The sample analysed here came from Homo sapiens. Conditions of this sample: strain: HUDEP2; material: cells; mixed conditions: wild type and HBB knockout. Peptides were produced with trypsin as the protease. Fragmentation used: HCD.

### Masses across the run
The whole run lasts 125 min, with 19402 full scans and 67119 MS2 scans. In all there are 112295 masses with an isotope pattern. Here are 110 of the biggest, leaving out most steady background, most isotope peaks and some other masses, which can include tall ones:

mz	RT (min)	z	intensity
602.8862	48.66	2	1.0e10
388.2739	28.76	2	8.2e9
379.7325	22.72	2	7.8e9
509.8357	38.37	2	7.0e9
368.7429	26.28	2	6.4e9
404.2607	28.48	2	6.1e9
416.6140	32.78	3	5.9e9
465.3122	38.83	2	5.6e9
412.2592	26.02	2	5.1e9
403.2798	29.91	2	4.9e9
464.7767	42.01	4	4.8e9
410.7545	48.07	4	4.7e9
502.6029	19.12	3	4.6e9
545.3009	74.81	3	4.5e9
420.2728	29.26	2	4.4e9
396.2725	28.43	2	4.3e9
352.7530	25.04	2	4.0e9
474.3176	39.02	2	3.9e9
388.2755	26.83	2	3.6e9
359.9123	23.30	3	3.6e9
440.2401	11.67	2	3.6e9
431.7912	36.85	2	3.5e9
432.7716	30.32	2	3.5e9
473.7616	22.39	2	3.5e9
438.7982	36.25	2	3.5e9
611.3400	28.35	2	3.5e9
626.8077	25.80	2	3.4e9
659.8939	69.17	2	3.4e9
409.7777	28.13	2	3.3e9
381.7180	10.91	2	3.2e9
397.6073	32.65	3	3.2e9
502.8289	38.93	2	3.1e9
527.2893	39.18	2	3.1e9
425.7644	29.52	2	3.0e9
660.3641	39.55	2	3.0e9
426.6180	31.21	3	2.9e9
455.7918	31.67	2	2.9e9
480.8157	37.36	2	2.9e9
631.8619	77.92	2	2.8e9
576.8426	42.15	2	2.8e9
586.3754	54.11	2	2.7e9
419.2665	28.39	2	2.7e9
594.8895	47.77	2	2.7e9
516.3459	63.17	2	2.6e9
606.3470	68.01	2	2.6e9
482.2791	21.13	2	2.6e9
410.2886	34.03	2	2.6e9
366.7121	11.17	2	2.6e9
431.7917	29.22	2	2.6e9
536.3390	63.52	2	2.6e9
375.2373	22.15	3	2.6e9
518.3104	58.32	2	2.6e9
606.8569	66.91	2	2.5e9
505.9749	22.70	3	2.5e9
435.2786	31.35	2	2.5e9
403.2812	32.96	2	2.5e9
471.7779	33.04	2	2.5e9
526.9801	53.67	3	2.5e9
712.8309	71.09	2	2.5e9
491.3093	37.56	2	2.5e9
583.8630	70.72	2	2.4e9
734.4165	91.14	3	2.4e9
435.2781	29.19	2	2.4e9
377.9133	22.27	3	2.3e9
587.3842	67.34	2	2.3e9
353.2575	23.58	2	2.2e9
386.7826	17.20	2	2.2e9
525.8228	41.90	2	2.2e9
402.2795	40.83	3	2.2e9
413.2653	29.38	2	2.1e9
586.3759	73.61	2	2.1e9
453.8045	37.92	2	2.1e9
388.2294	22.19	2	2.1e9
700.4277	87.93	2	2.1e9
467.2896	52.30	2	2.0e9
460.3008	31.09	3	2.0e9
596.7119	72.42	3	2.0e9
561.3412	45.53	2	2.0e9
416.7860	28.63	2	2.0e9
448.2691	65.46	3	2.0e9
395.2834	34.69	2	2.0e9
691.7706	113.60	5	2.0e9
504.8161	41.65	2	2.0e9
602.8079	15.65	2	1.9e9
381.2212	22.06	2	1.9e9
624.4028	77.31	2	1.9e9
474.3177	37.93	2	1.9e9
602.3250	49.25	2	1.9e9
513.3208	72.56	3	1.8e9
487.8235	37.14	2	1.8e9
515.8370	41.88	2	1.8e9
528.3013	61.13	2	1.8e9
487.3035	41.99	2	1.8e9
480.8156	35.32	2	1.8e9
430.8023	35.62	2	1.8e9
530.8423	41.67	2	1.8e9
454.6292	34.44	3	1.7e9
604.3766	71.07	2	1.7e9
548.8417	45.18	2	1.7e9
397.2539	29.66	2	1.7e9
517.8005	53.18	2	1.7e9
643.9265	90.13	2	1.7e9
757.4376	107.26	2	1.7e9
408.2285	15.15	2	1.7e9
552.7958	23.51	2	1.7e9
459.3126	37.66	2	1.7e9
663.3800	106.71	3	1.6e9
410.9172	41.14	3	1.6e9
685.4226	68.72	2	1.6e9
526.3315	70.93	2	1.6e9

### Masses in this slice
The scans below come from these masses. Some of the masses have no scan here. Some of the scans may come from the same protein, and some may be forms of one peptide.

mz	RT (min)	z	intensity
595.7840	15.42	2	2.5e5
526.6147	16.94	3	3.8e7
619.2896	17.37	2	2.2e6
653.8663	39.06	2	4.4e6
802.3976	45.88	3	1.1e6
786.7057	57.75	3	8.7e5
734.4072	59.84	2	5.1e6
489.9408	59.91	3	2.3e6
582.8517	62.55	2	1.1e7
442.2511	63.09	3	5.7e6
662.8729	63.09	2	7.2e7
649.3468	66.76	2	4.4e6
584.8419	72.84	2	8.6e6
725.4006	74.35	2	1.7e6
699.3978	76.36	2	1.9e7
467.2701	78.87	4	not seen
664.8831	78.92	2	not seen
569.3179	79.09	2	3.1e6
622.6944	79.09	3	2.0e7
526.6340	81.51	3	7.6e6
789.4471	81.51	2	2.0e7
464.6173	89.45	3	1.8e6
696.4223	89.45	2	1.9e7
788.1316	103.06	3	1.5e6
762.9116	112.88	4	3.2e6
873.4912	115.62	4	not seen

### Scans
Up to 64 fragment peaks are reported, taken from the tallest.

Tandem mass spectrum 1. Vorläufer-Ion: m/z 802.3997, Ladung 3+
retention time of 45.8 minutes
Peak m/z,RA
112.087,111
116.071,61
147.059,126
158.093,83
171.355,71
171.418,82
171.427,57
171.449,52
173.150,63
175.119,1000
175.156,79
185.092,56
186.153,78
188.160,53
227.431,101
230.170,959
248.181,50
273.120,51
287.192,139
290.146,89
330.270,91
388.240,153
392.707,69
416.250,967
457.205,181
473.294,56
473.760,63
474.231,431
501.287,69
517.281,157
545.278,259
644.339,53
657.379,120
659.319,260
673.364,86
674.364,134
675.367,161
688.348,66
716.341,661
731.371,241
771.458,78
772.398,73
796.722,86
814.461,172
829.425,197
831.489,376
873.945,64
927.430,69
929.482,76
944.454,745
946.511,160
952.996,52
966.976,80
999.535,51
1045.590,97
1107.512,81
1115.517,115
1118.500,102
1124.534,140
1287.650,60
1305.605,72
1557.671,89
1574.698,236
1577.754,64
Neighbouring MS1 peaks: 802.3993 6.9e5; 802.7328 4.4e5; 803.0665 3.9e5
Best hit: [+229.1629]-GEENGIDC[+71.0371]NQVDK[+229.1629]PSDR
Confidence in the match: fairly high, 90%
Source protein: Ubiquitin-associated protein 2 (UBAP2, Q5T6F2)
Peaks accounted for: 175.12 y1, 416.25 y5 2+, 230.17 tag ion, 944.45 b7, 716.34 b5, 474.23 y4, 831.49 y5, 659.32 b4, 545.28 b3, 731.37 y10 2+, 1574.70 b12, 829.43 b6, 457.21 y4-NH3, 814.46 y5-NH3, 946.51 y6, 517.28 a3, 388.24 a2, 287.19 b1, 657.38 internal DK[+229.1629]PS, 112.09 R-NH3 immonium, 1118.50 b8, 1045.59 y7, 1557.67 b12-NH3, 290.15 y2, 796.72 p-NH3 3+, 158.09 y1-NH3, 929.48 y6-NH3, 927.43 b7-NH3, 688.35 a5, 873.95 y13 2+, 473.76 y6 2+, 185.09 internal PS, 473.29 internal DK[+229.1629], 273.12 y2-NH3

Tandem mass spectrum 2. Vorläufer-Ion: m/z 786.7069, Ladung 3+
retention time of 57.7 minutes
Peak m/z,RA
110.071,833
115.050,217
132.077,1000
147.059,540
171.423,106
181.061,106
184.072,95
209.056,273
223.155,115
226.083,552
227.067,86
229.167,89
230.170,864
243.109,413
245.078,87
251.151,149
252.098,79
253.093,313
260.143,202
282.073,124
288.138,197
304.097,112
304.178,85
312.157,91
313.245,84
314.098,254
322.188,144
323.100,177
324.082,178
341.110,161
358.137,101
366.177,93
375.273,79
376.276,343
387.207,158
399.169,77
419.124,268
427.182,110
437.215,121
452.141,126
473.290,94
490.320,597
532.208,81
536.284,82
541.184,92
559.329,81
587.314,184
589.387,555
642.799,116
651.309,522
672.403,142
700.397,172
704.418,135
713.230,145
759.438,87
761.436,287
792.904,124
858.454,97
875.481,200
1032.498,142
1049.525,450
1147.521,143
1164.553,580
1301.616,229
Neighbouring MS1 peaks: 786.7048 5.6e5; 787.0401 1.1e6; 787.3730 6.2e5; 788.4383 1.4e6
Best hit: NQDEC[+71.0371]IVALHDC[+71.0371]NGDVNK[+229.1629]
Confidence in the match: fairly high, 90%
Source protein: Ubiquitin-associated protein 2 (UBAP2, Q5T6F2)
Peaks accounted for: 230.17 tag ion, 110.07 H immonium, 490.32 y2, 1164.55 y8, 589.39 y3, 226.08 b2-NH3, 651.31 y9 2+, 1049.53 y7, 243.11 b2, 376.28 y1, 253.09 internal HD, 761.44 y5, 419.12 internal DEC[+71.0371], 1301.62 y9, 260.14 internal C[+71.0371]I-CO, 875.48 y6, 288.14 internal C[+71.0371]I, 341.11 b3-NH3, 387.21 internal C[+71.0371]IV, 251.15 internal LH, 322.19 internal ALH, 1147.52 y8-NH3, 1032.50 y7-NH3, 704.42 y4, 792.90 y12 2+, 437.22 internal ALHD, 642.80 y9-NH3 2+, 223.16 internal LH-CO, 304.10 internal EC[+71.0371], 358.14 b3, 858.45 y6-NH3, 473.29 y2-NH3, 366.18 internal LHD, 541.18 internal HDC[+71.0371]N, 245.08 internal DE, 227.07 internal DE-H2O, 532.21 internal DEC[+71.0371]I

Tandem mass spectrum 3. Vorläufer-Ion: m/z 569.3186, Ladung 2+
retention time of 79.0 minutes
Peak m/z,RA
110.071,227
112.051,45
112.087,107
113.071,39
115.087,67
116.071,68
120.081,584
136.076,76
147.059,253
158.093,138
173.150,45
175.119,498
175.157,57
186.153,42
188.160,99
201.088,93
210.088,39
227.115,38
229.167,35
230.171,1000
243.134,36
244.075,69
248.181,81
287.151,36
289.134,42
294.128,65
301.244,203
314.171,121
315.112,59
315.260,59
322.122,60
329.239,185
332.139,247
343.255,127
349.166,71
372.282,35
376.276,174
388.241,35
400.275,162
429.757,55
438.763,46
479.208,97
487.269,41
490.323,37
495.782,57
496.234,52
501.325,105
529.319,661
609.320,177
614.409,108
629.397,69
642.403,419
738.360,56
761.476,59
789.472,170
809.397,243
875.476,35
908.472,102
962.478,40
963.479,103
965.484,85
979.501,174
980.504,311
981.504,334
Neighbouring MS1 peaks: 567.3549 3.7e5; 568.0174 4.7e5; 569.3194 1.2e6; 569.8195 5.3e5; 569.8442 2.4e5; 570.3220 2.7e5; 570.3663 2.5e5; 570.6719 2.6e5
Best hit: [+229.1629]-VAELFC[+71.0371]R
Confidence in the match: fairly high, 90%
Source protein: Tripartite motif-containing protein 14 (TRIM14, Q14142)
Peaks accounted for: 230.17 tag ion, 529.32 b3, 120.08 F immonium, 175.12 y1, 642.40 b4, 332.14 y2-NH3, 809.40 y6, 301.24 a1, 329.24 b1, 609.32 y4, 789.47 b5, 400.28 b2, 158.09 y1-NH3, 314.17 internal AEL, 614.41 a4, 112.09 R-NH3 immonium, 501.33 a3, 479.21 y3-NH3, 201.09 internal AE, 349.17 y2, 294.13 internal FC[+71.0371]-CO, 322.12 internal FC[+71.0371], 761.48 a5, 738.36 y5, 496.23 y3, 243.13 internal EL, 372.28 a2

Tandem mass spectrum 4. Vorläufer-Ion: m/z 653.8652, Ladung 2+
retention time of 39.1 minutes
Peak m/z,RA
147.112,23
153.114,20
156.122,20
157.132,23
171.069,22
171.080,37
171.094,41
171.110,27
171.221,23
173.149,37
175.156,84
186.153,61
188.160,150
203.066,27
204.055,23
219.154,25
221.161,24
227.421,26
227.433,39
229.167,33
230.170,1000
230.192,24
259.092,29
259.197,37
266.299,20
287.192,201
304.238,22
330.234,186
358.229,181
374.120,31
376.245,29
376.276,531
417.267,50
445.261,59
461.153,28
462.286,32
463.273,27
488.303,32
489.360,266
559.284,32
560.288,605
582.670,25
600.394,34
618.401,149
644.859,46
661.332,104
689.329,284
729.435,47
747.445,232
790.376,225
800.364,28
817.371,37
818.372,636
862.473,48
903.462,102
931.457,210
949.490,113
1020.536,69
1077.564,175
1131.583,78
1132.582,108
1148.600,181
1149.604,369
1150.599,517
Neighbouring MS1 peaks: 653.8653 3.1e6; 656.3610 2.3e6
Best hit: (tmt)-GASDEEIK(tmt)
Confidence in the match: high, 99%
Source protein: DnaJ homolog subfamily B member 1 (DNAJB1, P25685)
Peaks accounted for: 230.17 tag ion, 818.37 b6, 560.29 b4, 376.28 y1, 689.33 b5, 489.36 y2, 747.45 y4, 790.38 a6, 931.46 b7, 287.19 b1, 330.23 a2, 358.23 b2, 618.40 y3, 661.33 a5, 903.46 a7, 1020.54 y7, 445.26 b3, 417.27 a3, 862.47 y5, 729.44 y4-H2O, 644.86 p-H2O 2+, 259.20 a1, 600.39 y3-H2O, 374.12 internal DEE, 259.09 internal EE, 461.15 internal SDEE, 800.36 b6-H2O, 203.07 internal SD

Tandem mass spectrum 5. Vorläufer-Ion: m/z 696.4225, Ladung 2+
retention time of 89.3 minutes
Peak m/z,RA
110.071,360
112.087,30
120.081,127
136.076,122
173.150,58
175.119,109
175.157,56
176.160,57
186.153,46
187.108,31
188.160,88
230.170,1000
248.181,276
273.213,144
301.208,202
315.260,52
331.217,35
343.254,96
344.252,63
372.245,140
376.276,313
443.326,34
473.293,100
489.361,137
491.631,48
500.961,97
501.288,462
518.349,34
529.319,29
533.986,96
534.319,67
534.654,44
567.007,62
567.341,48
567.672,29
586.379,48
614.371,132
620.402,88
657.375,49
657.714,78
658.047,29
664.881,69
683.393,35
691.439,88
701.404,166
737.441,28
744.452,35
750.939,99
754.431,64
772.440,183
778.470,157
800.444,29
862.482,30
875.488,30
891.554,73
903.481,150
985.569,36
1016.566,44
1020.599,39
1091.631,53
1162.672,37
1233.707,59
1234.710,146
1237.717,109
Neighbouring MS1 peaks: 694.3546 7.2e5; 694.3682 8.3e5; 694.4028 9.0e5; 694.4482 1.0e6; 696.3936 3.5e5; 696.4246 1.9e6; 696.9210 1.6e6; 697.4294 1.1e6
Best hit: (tmt)-AAEISAMLK(tmt)
Confidence in the match: high, 99%
Source protein: Ribonucleases P/MRP protein subunit POP1 (POP1, Q99575)
Peaks accounted for: 230.17 tag ion, 501.29 b3, 376.28 y1, 301.21 b1, 772.44 b6, 701.40 b5, 778.47 y5, 903.48 b7, 273.21 a1, 372.25 b2, 489.36 y2, 614.37 b4, 473.29 a3, 691.44 y4, 620.40 y3, 891.55 y6, 754.43 b6-H2O, 344.25 a2, 1091.63 y8, 586.38 a4, 1016.57 b8, 1020.60 y7, 683.39 b5-H2O, 875.49 a7

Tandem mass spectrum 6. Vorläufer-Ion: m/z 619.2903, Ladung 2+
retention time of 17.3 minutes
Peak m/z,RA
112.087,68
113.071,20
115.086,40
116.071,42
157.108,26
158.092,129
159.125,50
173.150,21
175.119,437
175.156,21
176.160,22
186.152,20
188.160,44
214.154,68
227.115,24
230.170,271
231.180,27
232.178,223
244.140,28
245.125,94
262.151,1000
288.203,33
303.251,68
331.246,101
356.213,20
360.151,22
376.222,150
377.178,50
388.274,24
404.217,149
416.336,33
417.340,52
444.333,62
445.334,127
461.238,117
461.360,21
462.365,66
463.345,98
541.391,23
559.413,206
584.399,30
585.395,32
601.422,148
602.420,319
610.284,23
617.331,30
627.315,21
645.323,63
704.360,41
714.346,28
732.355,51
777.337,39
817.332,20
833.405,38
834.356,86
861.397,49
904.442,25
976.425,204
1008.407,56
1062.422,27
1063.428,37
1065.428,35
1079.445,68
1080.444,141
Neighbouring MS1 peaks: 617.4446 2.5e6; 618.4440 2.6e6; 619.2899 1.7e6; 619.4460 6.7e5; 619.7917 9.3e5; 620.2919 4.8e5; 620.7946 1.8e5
Best hit: [+229.1629]-C[+71.0371]GPSSEDSR
Confidence in the match: fairly high, 90%
Source protein: Ribonucleases P/MRP protein subunit POP1 (POP1, Q99575)
Peaks accounted for: 262.15 y2, 175.12 y1, 230.17 tag ion, 976.43 b7, 376.22 a1, 404.22 b1, 158.09 y1-NH3, 461.24 b2, 245.13 y2-NH3, 834.36 y8, 112.09 R-NH3 immonium, 645.32 b4, 732.36 b5, 377.18 y3, 861.40 b6, 704.36 a5, 777.34 y7, 833.41 a6, 617.33 a4, 714.35 b5-H2O, 244.14 y2-H2O, 157.11 y1-H2O, 610.28 p-H2O 2+, 360.15 y3-NH3, 627.32 b4-H2O, 817.33 y8-NH3

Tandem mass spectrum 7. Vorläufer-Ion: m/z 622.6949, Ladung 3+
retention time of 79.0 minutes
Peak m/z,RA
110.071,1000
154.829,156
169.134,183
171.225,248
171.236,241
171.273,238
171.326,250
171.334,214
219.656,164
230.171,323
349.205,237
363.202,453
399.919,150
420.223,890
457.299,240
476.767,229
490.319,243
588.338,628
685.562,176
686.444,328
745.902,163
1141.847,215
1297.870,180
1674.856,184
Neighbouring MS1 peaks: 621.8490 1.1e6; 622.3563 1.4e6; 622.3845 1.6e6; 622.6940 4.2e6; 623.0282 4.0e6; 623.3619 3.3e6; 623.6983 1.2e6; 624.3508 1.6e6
Best hit: (tmt)-LNMHNLVEPVNK(tmt)
Confidence in the match: high, 99%
Source protein: mRNA-decapping enzyme 1A (DCP1A, Q9NPI6)
Peaks accounted for: 110.07 H immonium, 420.22 b5 2+, 588.34 b3, 363.20 b4 2+, 686.44 y4, 230.17 tag ion, 490.32 y2, 457.30 b2, 476.77 b6 2+, 745.90 b11 2+

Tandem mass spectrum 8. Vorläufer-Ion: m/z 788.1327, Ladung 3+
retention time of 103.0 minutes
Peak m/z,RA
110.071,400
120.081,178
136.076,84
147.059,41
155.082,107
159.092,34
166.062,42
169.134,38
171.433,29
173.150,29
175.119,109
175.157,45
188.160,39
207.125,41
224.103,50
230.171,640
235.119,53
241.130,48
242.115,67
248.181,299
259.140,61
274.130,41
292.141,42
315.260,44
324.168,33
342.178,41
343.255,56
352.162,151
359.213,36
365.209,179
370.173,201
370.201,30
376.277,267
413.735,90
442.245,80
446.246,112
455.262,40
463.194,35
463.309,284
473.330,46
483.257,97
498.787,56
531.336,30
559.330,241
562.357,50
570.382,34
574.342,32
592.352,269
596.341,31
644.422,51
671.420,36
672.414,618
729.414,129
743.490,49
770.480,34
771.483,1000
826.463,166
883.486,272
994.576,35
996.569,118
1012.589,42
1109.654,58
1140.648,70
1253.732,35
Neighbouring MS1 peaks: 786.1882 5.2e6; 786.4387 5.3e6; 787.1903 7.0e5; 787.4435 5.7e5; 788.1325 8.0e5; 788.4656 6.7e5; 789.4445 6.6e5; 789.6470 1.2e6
Best hit: (tmt)-SELLVPGSQLILGPHESK(tmt)
Confidence in the match: high, 99%
Source protein: Ribonucleases P/MRP protein subunit POP1 (POP1, Q99575)
Peaks accounted for: 771.48 b5, 230.17 tag ion, 672.41 b4, 110.07 H immonium, 463.31 y2, 883.49 y6, 592.35 y3, 376.28 y1, 559.33 b3, 370.17 internal PGSQ, 365.21 y4 2+, 826.46 y5, 729.41 y4, 996.57 y7, 446.25 b2, 155.08 internal PG, 483.26 internal PGSQL, 413.74 y5 2+, 442.25 y6 2+, 1140.65 b9, 242.12 internal PGS, 1109.65 y8, 498.79 y7 2+, 235.12 internal PH, 644.42 a4, 224.10 internal PGS-H2O, 743.49 a5, 292.14 internal GPH, 1012.59 b8, 207.13 internal PH-CO, 1253.73 b10, 994.58 b8-H2O, 574.34 y3-H2O, 596.34 internal PGSQLI, 531.34 a3

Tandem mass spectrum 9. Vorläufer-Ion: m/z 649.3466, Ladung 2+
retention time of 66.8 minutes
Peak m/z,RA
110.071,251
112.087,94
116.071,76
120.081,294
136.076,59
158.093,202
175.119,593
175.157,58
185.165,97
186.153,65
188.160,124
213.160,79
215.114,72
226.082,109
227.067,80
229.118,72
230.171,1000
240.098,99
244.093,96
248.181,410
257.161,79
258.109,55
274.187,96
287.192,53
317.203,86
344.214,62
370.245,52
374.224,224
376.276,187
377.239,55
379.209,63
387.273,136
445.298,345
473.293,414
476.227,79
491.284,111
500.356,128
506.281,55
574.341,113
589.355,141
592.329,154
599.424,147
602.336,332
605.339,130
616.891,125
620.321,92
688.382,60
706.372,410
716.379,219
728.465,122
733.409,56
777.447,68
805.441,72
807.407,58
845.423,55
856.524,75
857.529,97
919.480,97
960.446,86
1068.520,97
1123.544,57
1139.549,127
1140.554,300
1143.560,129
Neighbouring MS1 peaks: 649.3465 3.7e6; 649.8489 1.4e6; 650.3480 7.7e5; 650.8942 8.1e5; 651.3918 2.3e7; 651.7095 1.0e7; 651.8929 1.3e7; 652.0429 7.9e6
Best hit: (tmt)-GGFTNVNFGR
Confidence in the match: high, 99%
Source protein: DnaJ homolog subfamily B member 1 (DNAJB1, P25685)
Peaks accounted for: 230.17 tag ion, 175.12 y1, 706.37 b5, 120.08 F immonium, 158.09 y1-NH3, 592.33 b4, 491.28 b3, 919.48 b7, 112.09 R-NH3 immonium, 476.23 y4-NH3, 215.11 y2-NH3, 805.44 b6, 777.45 a6, 379.21 y3, 344.21 b2, 807.41 y7, 287.19 b1

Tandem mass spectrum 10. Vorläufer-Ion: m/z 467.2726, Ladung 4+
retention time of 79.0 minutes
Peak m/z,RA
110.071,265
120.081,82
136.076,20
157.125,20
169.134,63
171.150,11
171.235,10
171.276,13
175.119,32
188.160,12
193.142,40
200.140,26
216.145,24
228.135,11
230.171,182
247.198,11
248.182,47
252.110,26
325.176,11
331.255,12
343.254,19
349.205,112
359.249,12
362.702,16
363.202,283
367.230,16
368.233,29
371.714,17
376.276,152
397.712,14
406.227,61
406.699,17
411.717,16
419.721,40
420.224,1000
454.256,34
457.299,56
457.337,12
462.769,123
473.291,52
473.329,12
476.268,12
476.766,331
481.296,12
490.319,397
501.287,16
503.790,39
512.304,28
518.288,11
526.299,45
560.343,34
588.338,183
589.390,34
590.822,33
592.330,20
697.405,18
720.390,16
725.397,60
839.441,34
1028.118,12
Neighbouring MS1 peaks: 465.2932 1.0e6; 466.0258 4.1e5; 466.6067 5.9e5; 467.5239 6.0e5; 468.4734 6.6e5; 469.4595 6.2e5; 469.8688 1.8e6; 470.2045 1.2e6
The same neutral mass as scan 7, in a different charge state and at about the same time. Recurring here: that scan's b2, b3, b4 2+, b5 2+, b6 2+ and y2.
Best hit: (tmt)-LNMHNLVEPVNK(tmt)
Confidence in the match: high, 99%
Source protein: mRNA-decapping enzyme 1A (DCP1A, Q9NPI6)
Peaks accounted for: 420.22 b5 2+, 490.32 y2, 476.77 b6 2+, 363.20 b4 2+, 110.07 H immonium, 588.34 b3, 230.17 tag ion, 376.28 y1, 462.77 p-H2O 4+, 725.40 b4, 457.30 b2, 473.29 y2-NH3, 526.30 b7 2+, 839.44 b5, 560.34 a3, 589.39 y3, 590.82 b8 2+, 252.11 internal HN, 200.14 internal NL-CO, 343.25 b1, 697.41 a4, 359.25 y1-NH3, 228.14 internal NL

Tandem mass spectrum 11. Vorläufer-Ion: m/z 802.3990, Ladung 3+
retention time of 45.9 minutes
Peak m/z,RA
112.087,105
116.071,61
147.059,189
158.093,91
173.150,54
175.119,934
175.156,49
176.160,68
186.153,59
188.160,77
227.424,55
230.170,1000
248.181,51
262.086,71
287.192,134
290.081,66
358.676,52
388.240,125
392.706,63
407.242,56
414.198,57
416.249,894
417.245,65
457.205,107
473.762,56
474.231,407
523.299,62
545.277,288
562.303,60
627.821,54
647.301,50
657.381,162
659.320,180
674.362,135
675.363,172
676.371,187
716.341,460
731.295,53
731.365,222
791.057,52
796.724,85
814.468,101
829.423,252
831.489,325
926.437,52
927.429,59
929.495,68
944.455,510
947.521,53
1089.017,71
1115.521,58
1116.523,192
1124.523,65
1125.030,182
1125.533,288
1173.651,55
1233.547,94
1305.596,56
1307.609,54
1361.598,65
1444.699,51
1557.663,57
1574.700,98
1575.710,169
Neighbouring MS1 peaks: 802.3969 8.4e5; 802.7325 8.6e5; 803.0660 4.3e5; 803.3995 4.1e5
The same precursor as scan 1 and at about the same time. Shared peaks include scan 1's b7, b12, y1, y4, y5, y5 2+, y6 2+ and y10 2+.
Best hit: [+229.1629]-GEENGIDC[+71.0371]NQVDK[+229.1629]PSDR
Confidence in the match: fairly high, 90%
Source protein: Ubiquitin-associated protein 2 (UBAP2, Q5T6F2)
Peaks accounted for: 230.17 tag ion, 175.12 y1, 416.25 y5 2+, 944.46 b7, 716.34 b5, 474.23 y4, 831.49 y5, 545.28 b3, 829.42 b6, 731.37 y10 2+, 659.32 b4, 1575.71 b12 iso1, 657.38 internal DK[+229.1629]PS, 287.19 b1, 388.24 a2, 457.21 y4-NH3, 112.09 R-NH3 immonium, 814.47 y5-NH3, 1574.70 b12, 158.09 y1-NH3, 796.72 p-NH3 3+, 262.09 internal DC[+71.0371]-CO, 929.50 y6-NH3, 290.08 internal DC[+71.0371], 523.30 y7 2+, 927.43 b7-NH3, 414.20 internal ENGI, 1557.66 b12-NH3, 407.24 y5-H2O 2+, 473.76 y6 2+, 1173.65 y8, 926.44 b7-H2O, 1444.70 y10-NH3

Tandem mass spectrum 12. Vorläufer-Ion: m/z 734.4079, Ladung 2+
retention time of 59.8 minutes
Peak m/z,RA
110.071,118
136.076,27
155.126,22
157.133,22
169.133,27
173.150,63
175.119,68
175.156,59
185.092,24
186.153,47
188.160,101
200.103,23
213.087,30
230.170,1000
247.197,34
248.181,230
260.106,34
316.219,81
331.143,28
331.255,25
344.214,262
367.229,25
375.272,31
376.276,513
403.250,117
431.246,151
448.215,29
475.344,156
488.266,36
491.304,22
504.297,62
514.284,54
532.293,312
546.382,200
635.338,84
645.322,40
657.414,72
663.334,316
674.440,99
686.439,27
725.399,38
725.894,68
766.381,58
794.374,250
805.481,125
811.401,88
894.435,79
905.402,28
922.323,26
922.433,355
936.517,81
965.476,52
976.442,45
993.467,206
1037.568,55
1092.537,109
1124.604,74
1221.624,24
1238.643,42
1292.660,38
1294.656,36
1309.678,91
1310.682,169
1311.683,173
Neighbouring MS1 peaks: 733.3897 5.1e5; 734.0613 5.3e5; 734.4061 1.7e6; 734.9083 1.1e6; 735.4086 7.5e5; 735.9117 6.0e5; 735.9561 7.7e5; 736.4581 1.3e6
Best hit: (tmt)-NSTMMQAVK(tmt)
Confidence in the match: high, 99%
Source protein: mRNA-decapping enzyme 1A (DCP1A, Q9NPI6)
Peaks accounted for: 230.17 tag ion, 376.28 y1, 922.43 b6, 663.33 b4, 532.29 b3, 344.21 b1, 794.37 b5, 993.47 b7, 546.38 y3, 475.34 y2, 431.25 b2, 805.48 y5, 1092.54 b8, 674.44 y4, 635.34 a4, 936.52 y6, 316.22 a1, 894.44 a6, 1124.60 y8, 657.41 y4-NH3, 725.89 p-NH3 2+, 504.30 a3, 766.38 a5, 1037.57 y7, 514.28 b3-H2O, 965.48 a7, 976.44 b7-NH3, 645.32 b4-H2O, 725.40 p-H2O 2+, 260.11 internal MQ, 331.14 internal MQA, 905.40 b6-NH3, 200.10 internal QA

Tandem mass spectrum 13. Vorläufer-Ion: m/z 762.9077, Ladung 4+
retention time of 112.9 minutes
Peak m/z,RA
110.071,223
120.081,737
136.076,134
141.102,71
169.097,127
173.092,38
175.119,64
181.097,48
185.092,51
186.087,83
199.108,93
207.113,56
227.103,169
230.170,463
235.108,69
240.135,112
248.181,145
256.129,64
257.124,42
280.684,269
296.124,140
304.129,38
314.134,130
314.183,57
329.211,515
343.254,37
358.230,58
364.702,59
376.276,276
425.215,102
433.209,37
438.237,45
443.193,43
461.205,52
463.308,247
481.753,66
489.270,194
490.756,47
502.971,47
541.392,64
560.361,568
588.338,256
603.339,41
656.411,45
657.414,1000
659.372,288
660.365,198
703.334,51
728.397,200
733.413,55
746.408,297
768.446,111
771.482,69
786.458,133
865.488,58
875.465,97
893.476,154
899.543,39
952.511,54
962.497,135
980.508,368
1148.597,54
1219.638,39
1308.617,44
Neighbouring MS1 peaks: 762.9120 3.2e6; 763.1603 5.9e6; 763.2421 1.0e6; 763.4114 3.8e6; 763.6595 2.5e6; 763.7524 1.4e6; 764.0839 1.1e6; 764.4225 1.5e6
Best hit: (tmt)-GAMVASFSPAAGQLATPESFIEPPSK(tmt)
Confidence in the match: high, 99%
Source protein: mRNA-decapping enzyme 1A (DCP1A, Q9NPI6)
Peaks accounted for: 657.41 y4, 120.08 F immonium, 560.36 y3, 329.21 y4 2+, 230.17 tag ion, 980.51 b8, 746.41 b6, 659.37 b5, 376.28 y1, 280.68 y3 2+, 588.34 b4, 463.31 y2, 728.40 b6-H2O, 489.27 b3, 227.10 internal PE, 893.48 b7, 296.12 internal PES-H2O, 962.50 b8-H2O, 786.46 y5, 314.13 internal PES, 169.10 internal PA, 240.14 internal PAA, 768.45 y5-H2O, 425.22 internal PAAGQ, 875.47 b7-H2O, 199.11 internal TP, 186.09 internal GQ, 141.10 internal PA-CO, 235.11 internal SF, 256.13 internal SPA, 358.23 b2, 207.11 internal SF-CO, 1148.60 b10, 952.51 a8, 461.21 internal PESF, 703.33 internal PESFIE, 185.09 internal SP, 181.10 internal TP-H2O, 257.12 internal AGQ, 1219.64 b11, 899.54 y6, 173.09 internal AT

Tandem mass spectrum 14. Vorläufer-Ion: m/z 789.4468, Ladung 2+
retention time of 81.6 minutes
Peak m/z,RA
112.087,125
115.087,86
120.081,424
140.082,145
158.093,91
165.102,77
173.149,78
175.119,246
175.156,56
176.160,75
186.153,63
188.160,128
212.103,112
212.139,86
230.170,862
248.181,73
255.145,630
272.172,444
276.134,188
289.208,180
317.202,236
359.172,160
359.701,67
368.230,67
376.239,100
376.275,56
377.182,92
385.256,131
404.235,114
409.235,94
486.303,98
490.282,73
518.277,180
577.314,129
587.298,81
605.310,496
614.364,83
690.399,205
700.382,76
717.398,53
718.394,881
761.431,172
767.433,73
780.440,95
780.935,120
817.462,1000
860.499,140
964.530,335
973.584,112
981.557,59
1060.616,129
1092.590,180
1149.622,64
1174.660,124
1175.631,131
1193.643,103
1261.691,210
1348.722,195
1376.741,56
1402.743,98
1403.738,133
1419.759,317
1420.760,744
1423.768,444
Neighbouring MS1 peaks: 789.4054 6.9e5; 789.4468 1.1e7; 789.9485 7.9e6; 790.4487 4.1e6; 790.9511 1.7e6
Best hit: (tmt)-SSNSLVFQTLPR
Confidence in the match: high, 99%
Source protein: Ribonucleases P/MRP protein subunit POP1 (POP1, Q99575)
Peaks accounted for: 817.46 b6, 718.39 b5, 230.17 tag ion, 255.15 y2-NH3, 605.31 b4, 272.17 y2, 120.08 F immonium, 964.53 b7, 175.12 y1, 317.20 b1, 1261.69 y11, 690.40 a5, 276.13 internal FQ, 289.21 a1, 1092.59 b8, 518.28 b3, 761.43 y6, 359.17 internal FQT-H2O, 860.50 y7, 385.26 y3, 1175.63 b9-H2O, 1060.62 y9, 577.31 a4, 112.09 R-NH3 immonium, 1174.66 y10, 780.94 p-NH3 2+, 404.24 b2, 973.58 y8, 1193.64 b9, 376.24 a2, 486.30 y4, 780.44 p-H2O 2+, 377.18 internal FQT, 158.09 y1-NH3, 614.36 y5, 587.30 b4-H2O, 700.38 b5-H2O, 490.28 a3, 368.23 y3-NH3

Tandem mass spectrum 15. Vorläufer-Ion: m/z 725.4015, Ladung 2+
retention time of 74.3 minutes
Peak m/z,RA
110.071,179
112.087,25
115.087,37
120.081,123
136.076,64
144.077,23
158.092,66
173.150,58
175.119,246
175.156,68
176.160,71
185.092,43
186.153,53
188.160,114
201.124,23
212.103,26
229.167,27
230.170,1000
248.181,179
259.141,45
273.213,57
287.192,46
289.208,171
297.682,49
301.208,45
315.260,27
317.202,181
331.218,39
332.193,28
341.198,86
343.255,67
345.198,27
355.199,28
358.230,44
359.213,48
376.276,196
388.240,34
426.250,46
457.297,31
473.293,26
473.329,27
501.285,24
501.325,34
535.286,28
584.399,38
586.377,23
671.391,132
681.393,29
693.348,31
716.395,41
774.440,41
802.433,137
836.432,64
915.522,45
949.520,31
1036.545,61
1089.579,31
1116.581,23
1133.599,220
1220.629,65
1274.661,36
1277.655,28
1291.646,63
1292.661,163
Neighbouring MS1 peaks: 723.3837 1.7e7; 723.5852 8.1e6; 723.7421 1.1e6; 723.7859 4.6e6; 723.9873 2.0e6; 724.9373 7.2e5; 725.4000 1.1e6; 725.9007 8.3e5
Best hit: (tmt)-SPSLGMLSTATR
Confidence in the match: high, 99%
Source protein: Genetic suppressor element 1 (GSE1, Q14687)
Peaks accounted for: 230.17 tag ion, 175.12 y1, 1133.60 y11, 317.20 b1, 289.21 a1, 802.43 b6, 671.39 b5, 158.09 y1-NH3, 836.43 y8, 1036.55 y10, 259.14 y2-NH3, 915.52 b7, 774.44 a6, 716.40 p-H2O 2+, 949.52 y9, 355.20 internal PSLG, 535.29 y5, 473.29 a3, 112.09 R-NH3 immonium, 501.29 b3, 1116.58 y11-NH3

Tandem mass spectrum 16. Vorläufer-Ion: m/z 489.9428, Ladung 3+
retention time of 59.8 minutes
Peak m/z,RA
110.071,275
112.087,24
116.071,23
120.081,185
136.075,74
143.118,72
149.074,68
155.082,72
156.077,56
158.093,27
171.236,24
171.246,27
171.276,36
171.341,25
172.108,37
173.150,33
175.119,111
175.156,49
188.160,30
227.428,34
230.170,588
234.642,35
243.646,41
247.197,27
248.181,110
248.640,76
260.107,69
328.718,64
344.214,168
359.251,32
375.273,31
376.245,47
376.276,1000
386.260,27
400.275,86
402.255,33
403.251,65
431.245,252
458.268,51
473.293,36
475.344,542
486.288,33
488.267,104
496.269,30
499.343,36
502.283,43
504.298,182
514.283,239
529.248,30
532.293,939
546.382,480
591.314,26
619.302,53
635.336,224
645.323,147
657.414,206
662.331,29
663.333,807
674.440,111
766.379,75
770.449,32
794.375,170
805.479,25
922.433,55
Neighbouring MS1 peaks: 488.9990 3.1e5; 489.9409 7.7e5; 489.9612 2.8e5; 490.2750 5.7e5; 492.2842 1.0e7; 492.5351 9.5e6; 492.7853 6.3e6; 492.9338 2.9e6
Same neutral mass as scan 12, in a different charge state and at about the same time. Recurring here: scan 12's b4, b5, b6, y1, y2, y3, y4 and y5.
Best hit: (tmt)-NSTMMQAVK(tmt)
Confidence in the match: high, 99%
Source protein: mRNA-decapping enzyme 1A (DCP1A, Q9NPI6)
Peaks accounted for: 376.28 y1, 532.29 b3, 663.33 b4, 230.17 tag ion, 475.34 y2, 546.38 y3, 431.25 b2, 514.28 b3-H2O, 635.34 a4, 657.41 y4-NH3, 504.30 a3, 794.38 b5, 344.21 b1, 645.32 b4-H2O, 674.44 y4, 766.38 a5, 260.11 internal MQ, 922.43 b6, 359.25 y1-NH3, 805.48 y5

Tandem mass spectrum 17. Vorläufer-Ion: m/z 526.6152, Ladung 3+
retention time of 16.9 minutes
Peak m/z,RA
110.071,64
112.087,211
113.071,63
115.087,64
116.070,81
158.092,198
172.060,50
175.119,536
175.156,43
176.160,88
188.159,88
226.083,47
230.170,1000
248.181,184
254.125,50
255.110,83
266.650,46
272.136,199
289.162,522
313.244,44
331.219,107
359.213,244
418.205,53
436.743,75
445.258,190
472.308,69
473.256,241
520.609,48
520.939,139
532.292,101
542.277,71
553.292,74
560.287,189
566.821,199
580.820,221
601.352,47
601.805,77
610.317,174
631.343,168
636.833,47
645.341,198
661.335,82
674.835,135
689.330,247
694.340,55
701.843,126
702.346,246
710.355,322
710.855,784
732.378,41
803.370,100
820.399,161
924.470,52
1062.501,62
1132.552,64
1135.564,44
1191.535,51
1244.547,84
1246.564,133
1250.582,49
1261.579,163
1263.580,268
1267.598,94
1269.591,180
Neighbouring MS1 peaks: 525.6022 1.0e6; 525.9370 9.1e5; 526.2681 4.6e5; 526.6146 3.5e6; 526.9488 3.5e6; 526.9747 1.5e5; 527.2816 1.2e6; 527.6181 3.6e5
Best hit: (tmt)-ENSENK(tmt)ENR
Confidence in the match: high, 99%
Source protein: Ubiquitin-associated protein 2 (UBAP2, Q5T6F2)
Peaks accounted for: 230.17 tag ion, 175.12 y1, 289.16 y2, 689.33 b4, 359.21 b1, 473.26 b2, 580.82 b6 2+, 112.09 R-NH3 immonium, 272.14 y2-NH3, 158.09 y1-NH3, 645.34 b7 2+, 445.26 y5 2+, 560.29 b3, 610.32 y8 2+, 520.94 p-NH3 3+, 331.22 a1, 532.29 a3, 803.37 b5, 661.34 a4, 601.81 y8-NH3 2+, 436.74 y5-NH3 2+, 553.29 y7 2+, 542.28 b3-H2O, 472.31 internal NK(tmt), 418.21 y3, 520.61 p-H2O 3+, 636.83 b7-NH3 2+, 601.35 internal ENK(tmt)

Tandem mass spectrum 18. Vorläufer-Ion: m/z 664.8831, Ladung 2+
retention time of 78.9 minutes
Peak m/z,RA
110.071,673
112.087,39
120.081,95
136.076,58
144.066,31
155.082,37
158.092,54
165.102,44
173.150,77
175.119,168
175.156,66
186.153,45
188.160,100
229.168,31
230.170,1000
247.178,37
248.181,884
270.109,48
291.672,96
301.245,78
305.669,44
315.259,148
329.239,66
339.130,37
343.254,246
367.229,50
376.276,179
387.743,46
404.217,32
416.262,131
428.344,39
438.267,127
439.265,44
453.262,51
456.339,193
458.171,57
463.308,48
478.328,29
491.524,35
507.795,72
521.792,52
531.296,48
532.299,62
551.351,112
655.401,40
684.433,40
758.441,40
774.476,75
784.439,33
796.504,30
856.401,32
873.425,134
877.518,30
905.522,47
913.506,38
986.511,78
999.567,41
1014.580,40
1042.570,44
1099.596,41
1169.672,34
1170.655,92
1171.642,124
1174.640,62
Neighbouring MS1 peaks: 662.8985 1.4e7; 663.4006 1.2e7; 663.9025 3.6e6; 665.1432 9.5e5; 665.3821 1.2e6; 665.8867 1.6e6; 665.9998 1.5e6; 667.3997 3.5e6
Best hit: (tmt)-LLPMNDQIR
Confidence in the match: high, 99%
Source protein: Uracil phosphoribosyltransferase homolog (UPRT, Q96BW1)
Peaks accounted for: 230.17 tag ion, 343.25 b1, 456.34 b2, 175.12 y1, 315.26 a1, 873.43 y7, 416.26 y3, 986.51 y8, 458.17 internal PMND, 158.09 y1-NH3, 684.43 b4, 428.34 a2, 112.09 R-NH3 immonium, 913.51 b6, 856.40 y7-NH3

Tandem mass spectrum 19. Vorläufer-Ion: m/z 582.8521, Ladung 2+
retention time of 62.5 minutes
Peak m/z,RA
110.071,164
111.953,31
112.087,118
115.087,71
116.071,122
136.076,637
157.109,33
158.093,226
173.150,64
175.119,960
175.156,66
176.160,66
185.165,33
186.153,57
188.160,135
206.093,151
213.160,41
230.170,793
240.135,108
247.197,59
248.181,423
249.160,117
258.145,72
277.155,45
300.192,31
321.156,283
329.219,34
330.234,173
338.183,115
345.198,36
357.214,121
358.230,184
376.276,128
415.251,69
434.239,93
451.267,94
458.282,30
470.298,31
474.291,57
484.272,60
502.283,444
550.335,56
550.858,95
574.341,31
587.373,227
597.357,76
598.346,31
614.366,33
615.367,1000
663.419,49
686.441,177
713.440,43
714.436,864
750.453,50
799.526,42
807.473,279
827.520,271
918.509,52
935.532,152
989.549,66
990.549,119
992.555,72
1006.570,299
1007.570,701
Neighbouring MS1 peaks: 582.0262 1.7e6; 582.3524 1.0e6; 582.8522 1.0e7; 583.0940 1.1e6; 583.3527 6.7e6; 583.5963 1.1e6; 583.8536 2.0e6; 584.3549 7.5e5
Best hit: (tmt)-QGSLVLYR
Confidence in the match: high, 99%
Source protein: Ribonucleases P/MRP protein subunit POP1 (POP1, Q99575)
Peaks accounted for: 615.37 b4, 175.12 y1, 714.44 b5, 230.17 tag ion, 136.08 Y immonium, 502.28 b3, 321.16 y2-NH3, 807.47 y7, 827.52 b6, 587.37 a4, 158.09 y1-NH3, 358.23 b1, 686.44 a5, 330.23 a1, 357.21 internal GSLV, 112.09 R-NH3 immonium, 249.16 internal LY-CO, 338.18 y2, 240.14 internal GSL-H2O, 451.27 y3, 434.24 y3-NH3, 597.36 b4-H2O, 258.15 internal GSL, 415.25 b2, 484.27 b3-H2O, 474.29 a3, 550.34 y4, 750.45 y6, 663.42 y5, 277.16 internal LY, 799.53 a6, 213.16 internal LV, 157.11 y1-H2O, 185.17 internal LV-CO, 598.35 b4-NH3, 574.34 p-NH3 2+, 300.19 internal SLV

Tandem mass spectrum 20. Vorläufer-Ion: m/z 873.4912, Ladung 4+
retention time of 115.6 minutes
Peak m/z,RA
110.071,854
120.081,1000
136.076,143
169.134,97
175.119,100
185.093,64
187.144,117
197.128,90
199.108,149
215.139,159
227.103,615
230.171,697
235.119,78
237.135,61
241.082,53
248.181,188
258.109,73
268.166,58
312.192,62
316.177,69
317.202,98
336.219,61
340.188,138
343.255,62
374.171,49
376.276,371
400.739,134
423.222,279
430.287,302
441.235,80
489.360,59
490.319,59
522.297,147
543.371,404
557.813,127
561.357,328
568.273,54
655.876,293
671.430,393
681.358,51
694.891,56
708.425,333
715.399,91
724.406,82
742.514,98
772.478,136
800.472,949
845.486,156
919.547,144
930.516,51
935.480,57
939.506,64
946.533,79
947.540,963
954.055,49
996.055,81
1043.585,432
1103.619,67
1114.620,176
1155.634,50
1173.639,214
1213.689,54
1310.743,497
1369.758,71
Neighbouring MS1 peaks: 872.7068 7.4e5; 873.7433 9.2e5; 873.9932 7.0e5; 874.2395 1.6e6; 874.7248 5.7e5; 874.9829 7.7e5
Best hit: (tmt)-SIIQEFPEITILTTEVHPVAPTHFGQK(tmt)
Confidence in the match: high, 99%
Source protein: Uracil phosphoribosyltransferase homolog (UPRT, Q96BW1)
Peaks accounted for: 120.08 F immonium, 947.54 b6, 800.47 b5, 110.07 H immonium, 230.17 tag ion, 227.10 internal PE, 1310.74 y10, 1043.59 y7, 543.37 b3, 671.43 b4, 376.28 y1, 708.43 y4, 561.36 y3, 430.29 b2, 655.88 y10 2+, 1173.64 b8, 1114.62 y8, 215.14 internal IT, 845.49 y5, 199.11 internal PT, 522.30 y7 2+, 919.55 a6, 340.19 internal PEI, 772.48 a5, 557.81 y8 2+, 187.14 internal IT-CO, 317.20 b1, 169.13 internal PV-CO, 715.40 y11-H2O 2+, 197.13 internal PV, 724.41 y11 2+, 996.06 y16 2+, 441.24 internal PEIT, 946.53 y6, 235.12 internal HP, 258.11 internal QE, 1369.76 b10-H2O, 939.51 y15 2+, 237.14 internal VH, 268.17 internal PVA, 1213.69 y9, 930.52 b6-NH3, 1155.63 b8-H2O, 374.17 internal EFP

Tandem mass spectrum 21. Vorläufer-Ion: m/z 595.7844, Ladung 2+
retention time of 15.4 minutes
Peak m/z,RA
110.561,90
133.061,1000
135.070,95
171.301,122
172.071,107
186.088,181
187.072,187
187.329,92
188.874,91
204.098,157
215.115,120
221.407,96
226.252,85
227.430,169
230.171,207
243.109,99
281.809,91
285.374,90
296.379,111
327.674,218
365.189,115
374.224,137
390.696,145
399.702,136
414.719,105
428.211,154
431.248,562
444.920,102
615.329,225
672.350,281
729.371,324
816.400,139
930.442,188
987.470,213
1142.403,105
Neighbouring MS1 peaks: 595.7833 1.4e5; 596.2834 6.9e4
Best hit: (tmt)-GSGPSGGSGGGAN
Confidence in the match: high, 99%
Source protein: DnaJ homolog subfamily B member 1 (DNAJB1, P25685)
Peaks accounted for: 133.06 y1, 431.25 b3, 729.37 b7, 672.35 b6, 615.33 b5, 987.47 b11, 230.17 tag ion, 930.44 b10, 187.07 y2-NH3, 186.09 y2-H2O, 204.10 y2, 816.40 b8, 374.22 b2, 172.07 internal GGG, 243.11 y3-H2O

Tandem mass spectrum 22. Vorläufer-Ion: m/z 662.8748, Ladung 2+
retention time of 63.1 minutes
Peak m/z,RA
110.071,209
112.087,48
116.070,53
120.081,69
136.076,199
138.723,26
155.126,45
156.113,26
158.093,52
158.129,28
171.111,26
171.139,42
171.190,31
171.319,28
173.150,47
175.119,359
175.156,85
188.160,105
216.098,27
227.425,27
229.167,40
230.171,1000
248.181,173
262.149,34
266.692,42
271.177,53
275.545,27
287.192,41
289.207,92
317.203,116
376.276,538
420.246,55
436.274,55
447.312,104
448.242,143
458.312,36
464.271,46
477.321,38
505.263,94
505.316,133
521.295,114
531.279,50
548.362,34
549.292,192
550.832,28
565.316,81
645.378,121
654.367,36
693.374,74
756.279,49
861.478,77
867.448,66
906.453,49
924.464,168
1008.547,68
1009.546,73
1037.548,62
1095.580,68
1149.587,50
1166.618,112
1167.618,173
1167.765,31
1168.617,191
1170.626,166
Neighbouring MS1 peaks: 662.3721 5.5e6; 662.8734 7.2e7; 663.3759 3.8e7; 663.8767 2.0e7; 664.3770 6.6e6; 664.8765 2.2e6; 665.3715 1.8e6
Best hit: (tmt)-SFTQSSGLIR
Confidence in the match: high, 99%
Source protein: Zinc finger and SCAN domain-containing protein 9 (ZSCAN9, O15535)
Peaks accounted for: 230.17 tag ion, 175.12 y1, 924.46 b7, 317.20 b1, 289.21 a1, 565.32 b3, 861.48 y8, 693.37 b4, 1009.55 y9 iso1, 120.08 F immonium, 1008.55 y9, 867.45 b6, 1037.55 b8, 436.27 a2, 271.18 y2-NH3, 158.09 y1-NH3, 906.45 b7-H2O, 112.09 R-NH3 immonium, 464.27 b2, 458.31 y4, 654.37 p-NH3 2+

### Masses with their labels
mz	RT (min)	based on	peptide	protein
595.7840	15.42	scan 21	(tmt)-GSGPSGGSGGGAN	DNAJB1
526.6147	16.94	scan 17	(tmt)-ENSENK(tmt)ENR	UBAP2
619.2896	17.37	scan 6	[+229.1629]-C[+71.0371]GPSSEDSR	POP1
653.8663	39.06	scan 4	(tmt)-GASDEEIK(tmt)	DNAJB1
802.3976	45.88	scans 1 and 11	[+229.1629]-GEENGIDC[+71.0371]NQVDK[+229.1629]PSDR	UBAP2
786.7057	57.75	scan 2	NQDEC[+71.0371]IVALHDC[+71.0371]NGDVNK[+229.1629]	UBAP2
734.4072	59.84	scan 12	(tmt)-NSTMMQAVK(tmt)	DCP1A
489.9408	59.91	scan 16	(tmt)-NSTMMQAVK(tmt)	DCP1A
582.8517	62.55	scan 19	(tmt)-QGSLVLYR	POP1
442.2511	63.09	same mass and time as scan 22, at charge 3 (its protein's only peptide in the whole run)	(tmt)-SFTQSSGLIR	ZSCAN9 (rests on one peptide)
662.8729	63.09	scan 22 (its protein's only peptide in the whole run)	(tmt)-SFTQSSGLIR	ZSCAN9 (rests on one peptide)
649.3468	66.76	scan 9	(tmt)-GGFTNVNFGR	DNAJB1
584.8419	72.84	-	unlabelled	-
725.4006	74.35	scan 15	(tmt)-SPSLGMLSTATR	GSE1
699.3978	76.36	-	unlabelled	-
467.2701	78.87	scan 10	(tmt)-LNMHNLVEPVNK(tmt)	DCP1A
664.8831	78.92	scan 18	(tmt)-LLPMNDQIR	UPRT
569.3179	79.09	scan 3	[+229.1629]-VAELFC[+71.0371]R	TRIM14
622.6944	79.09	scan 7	(tmt)-LNMHNLVEPVNK(tmt)	DCP1A
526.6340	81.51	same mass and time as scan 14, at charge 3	(tmt)-SSNSLVFQTLPR	POP1
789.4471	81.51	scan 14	(tmt)-SSNSLVFQTLPR	POP1
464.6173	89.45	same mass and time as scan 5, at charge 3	(tmt)-AAEISAMLK(tmt)	POP1
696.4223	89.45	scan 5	(tmt)-AAEISAMLK(tmt)	POP1
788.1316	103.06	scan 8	(tmt)-SELLVPGSQLILGPHESK(tmt)	POP1
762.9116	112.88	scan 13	(tmt)-GAMVASFSPAAGQLATPESFIEPPSK(tmt)	DCP1A
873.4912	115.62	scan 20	(tmt)-SIIQEFPEITILTTEVHPVAPTHFGQK(tmt)	UPRT

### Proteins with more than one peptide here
- Scans 1, 2, 11 and 17: 3 peptides of Ubiquitin-associated protein 2 (UBAP2, Q5T6F2). These scans cover residues 67-84, 112-120 and 150-166 of its 1119 residues.
- Scans 4, 9 and 21: 3 peptides of DnaJ homolog subfamily B member 1 (DNAJB1, P25685). These scans cover residues 14-21, 74-86 and 139-148 of its 340 residues.
- Scans 5, 6, 8, 14 and 19: 5 peptides of Ribonucleases P/MRP protein subunit POP1 (POP1, Q99575). These scans cover residues 112-120, 126-137, 289-296, 577-594 and 819-827 of its 1024 residues.
- Scans 7, 10, 12, 13 and 16: 3 peptides of mRNA-decapping enzyme 1A (DCP1A, Q9NPI6). These scans cover residues 73-84, 338-346 and 415-440 of its 582 residues.
- Scans 18 and 20: 2 peptides of Uracil phosphoribosyltransferase homolog (UPRT, Q96BW1). These scans cover residues 112-120 and 278-304 of its 309 residues.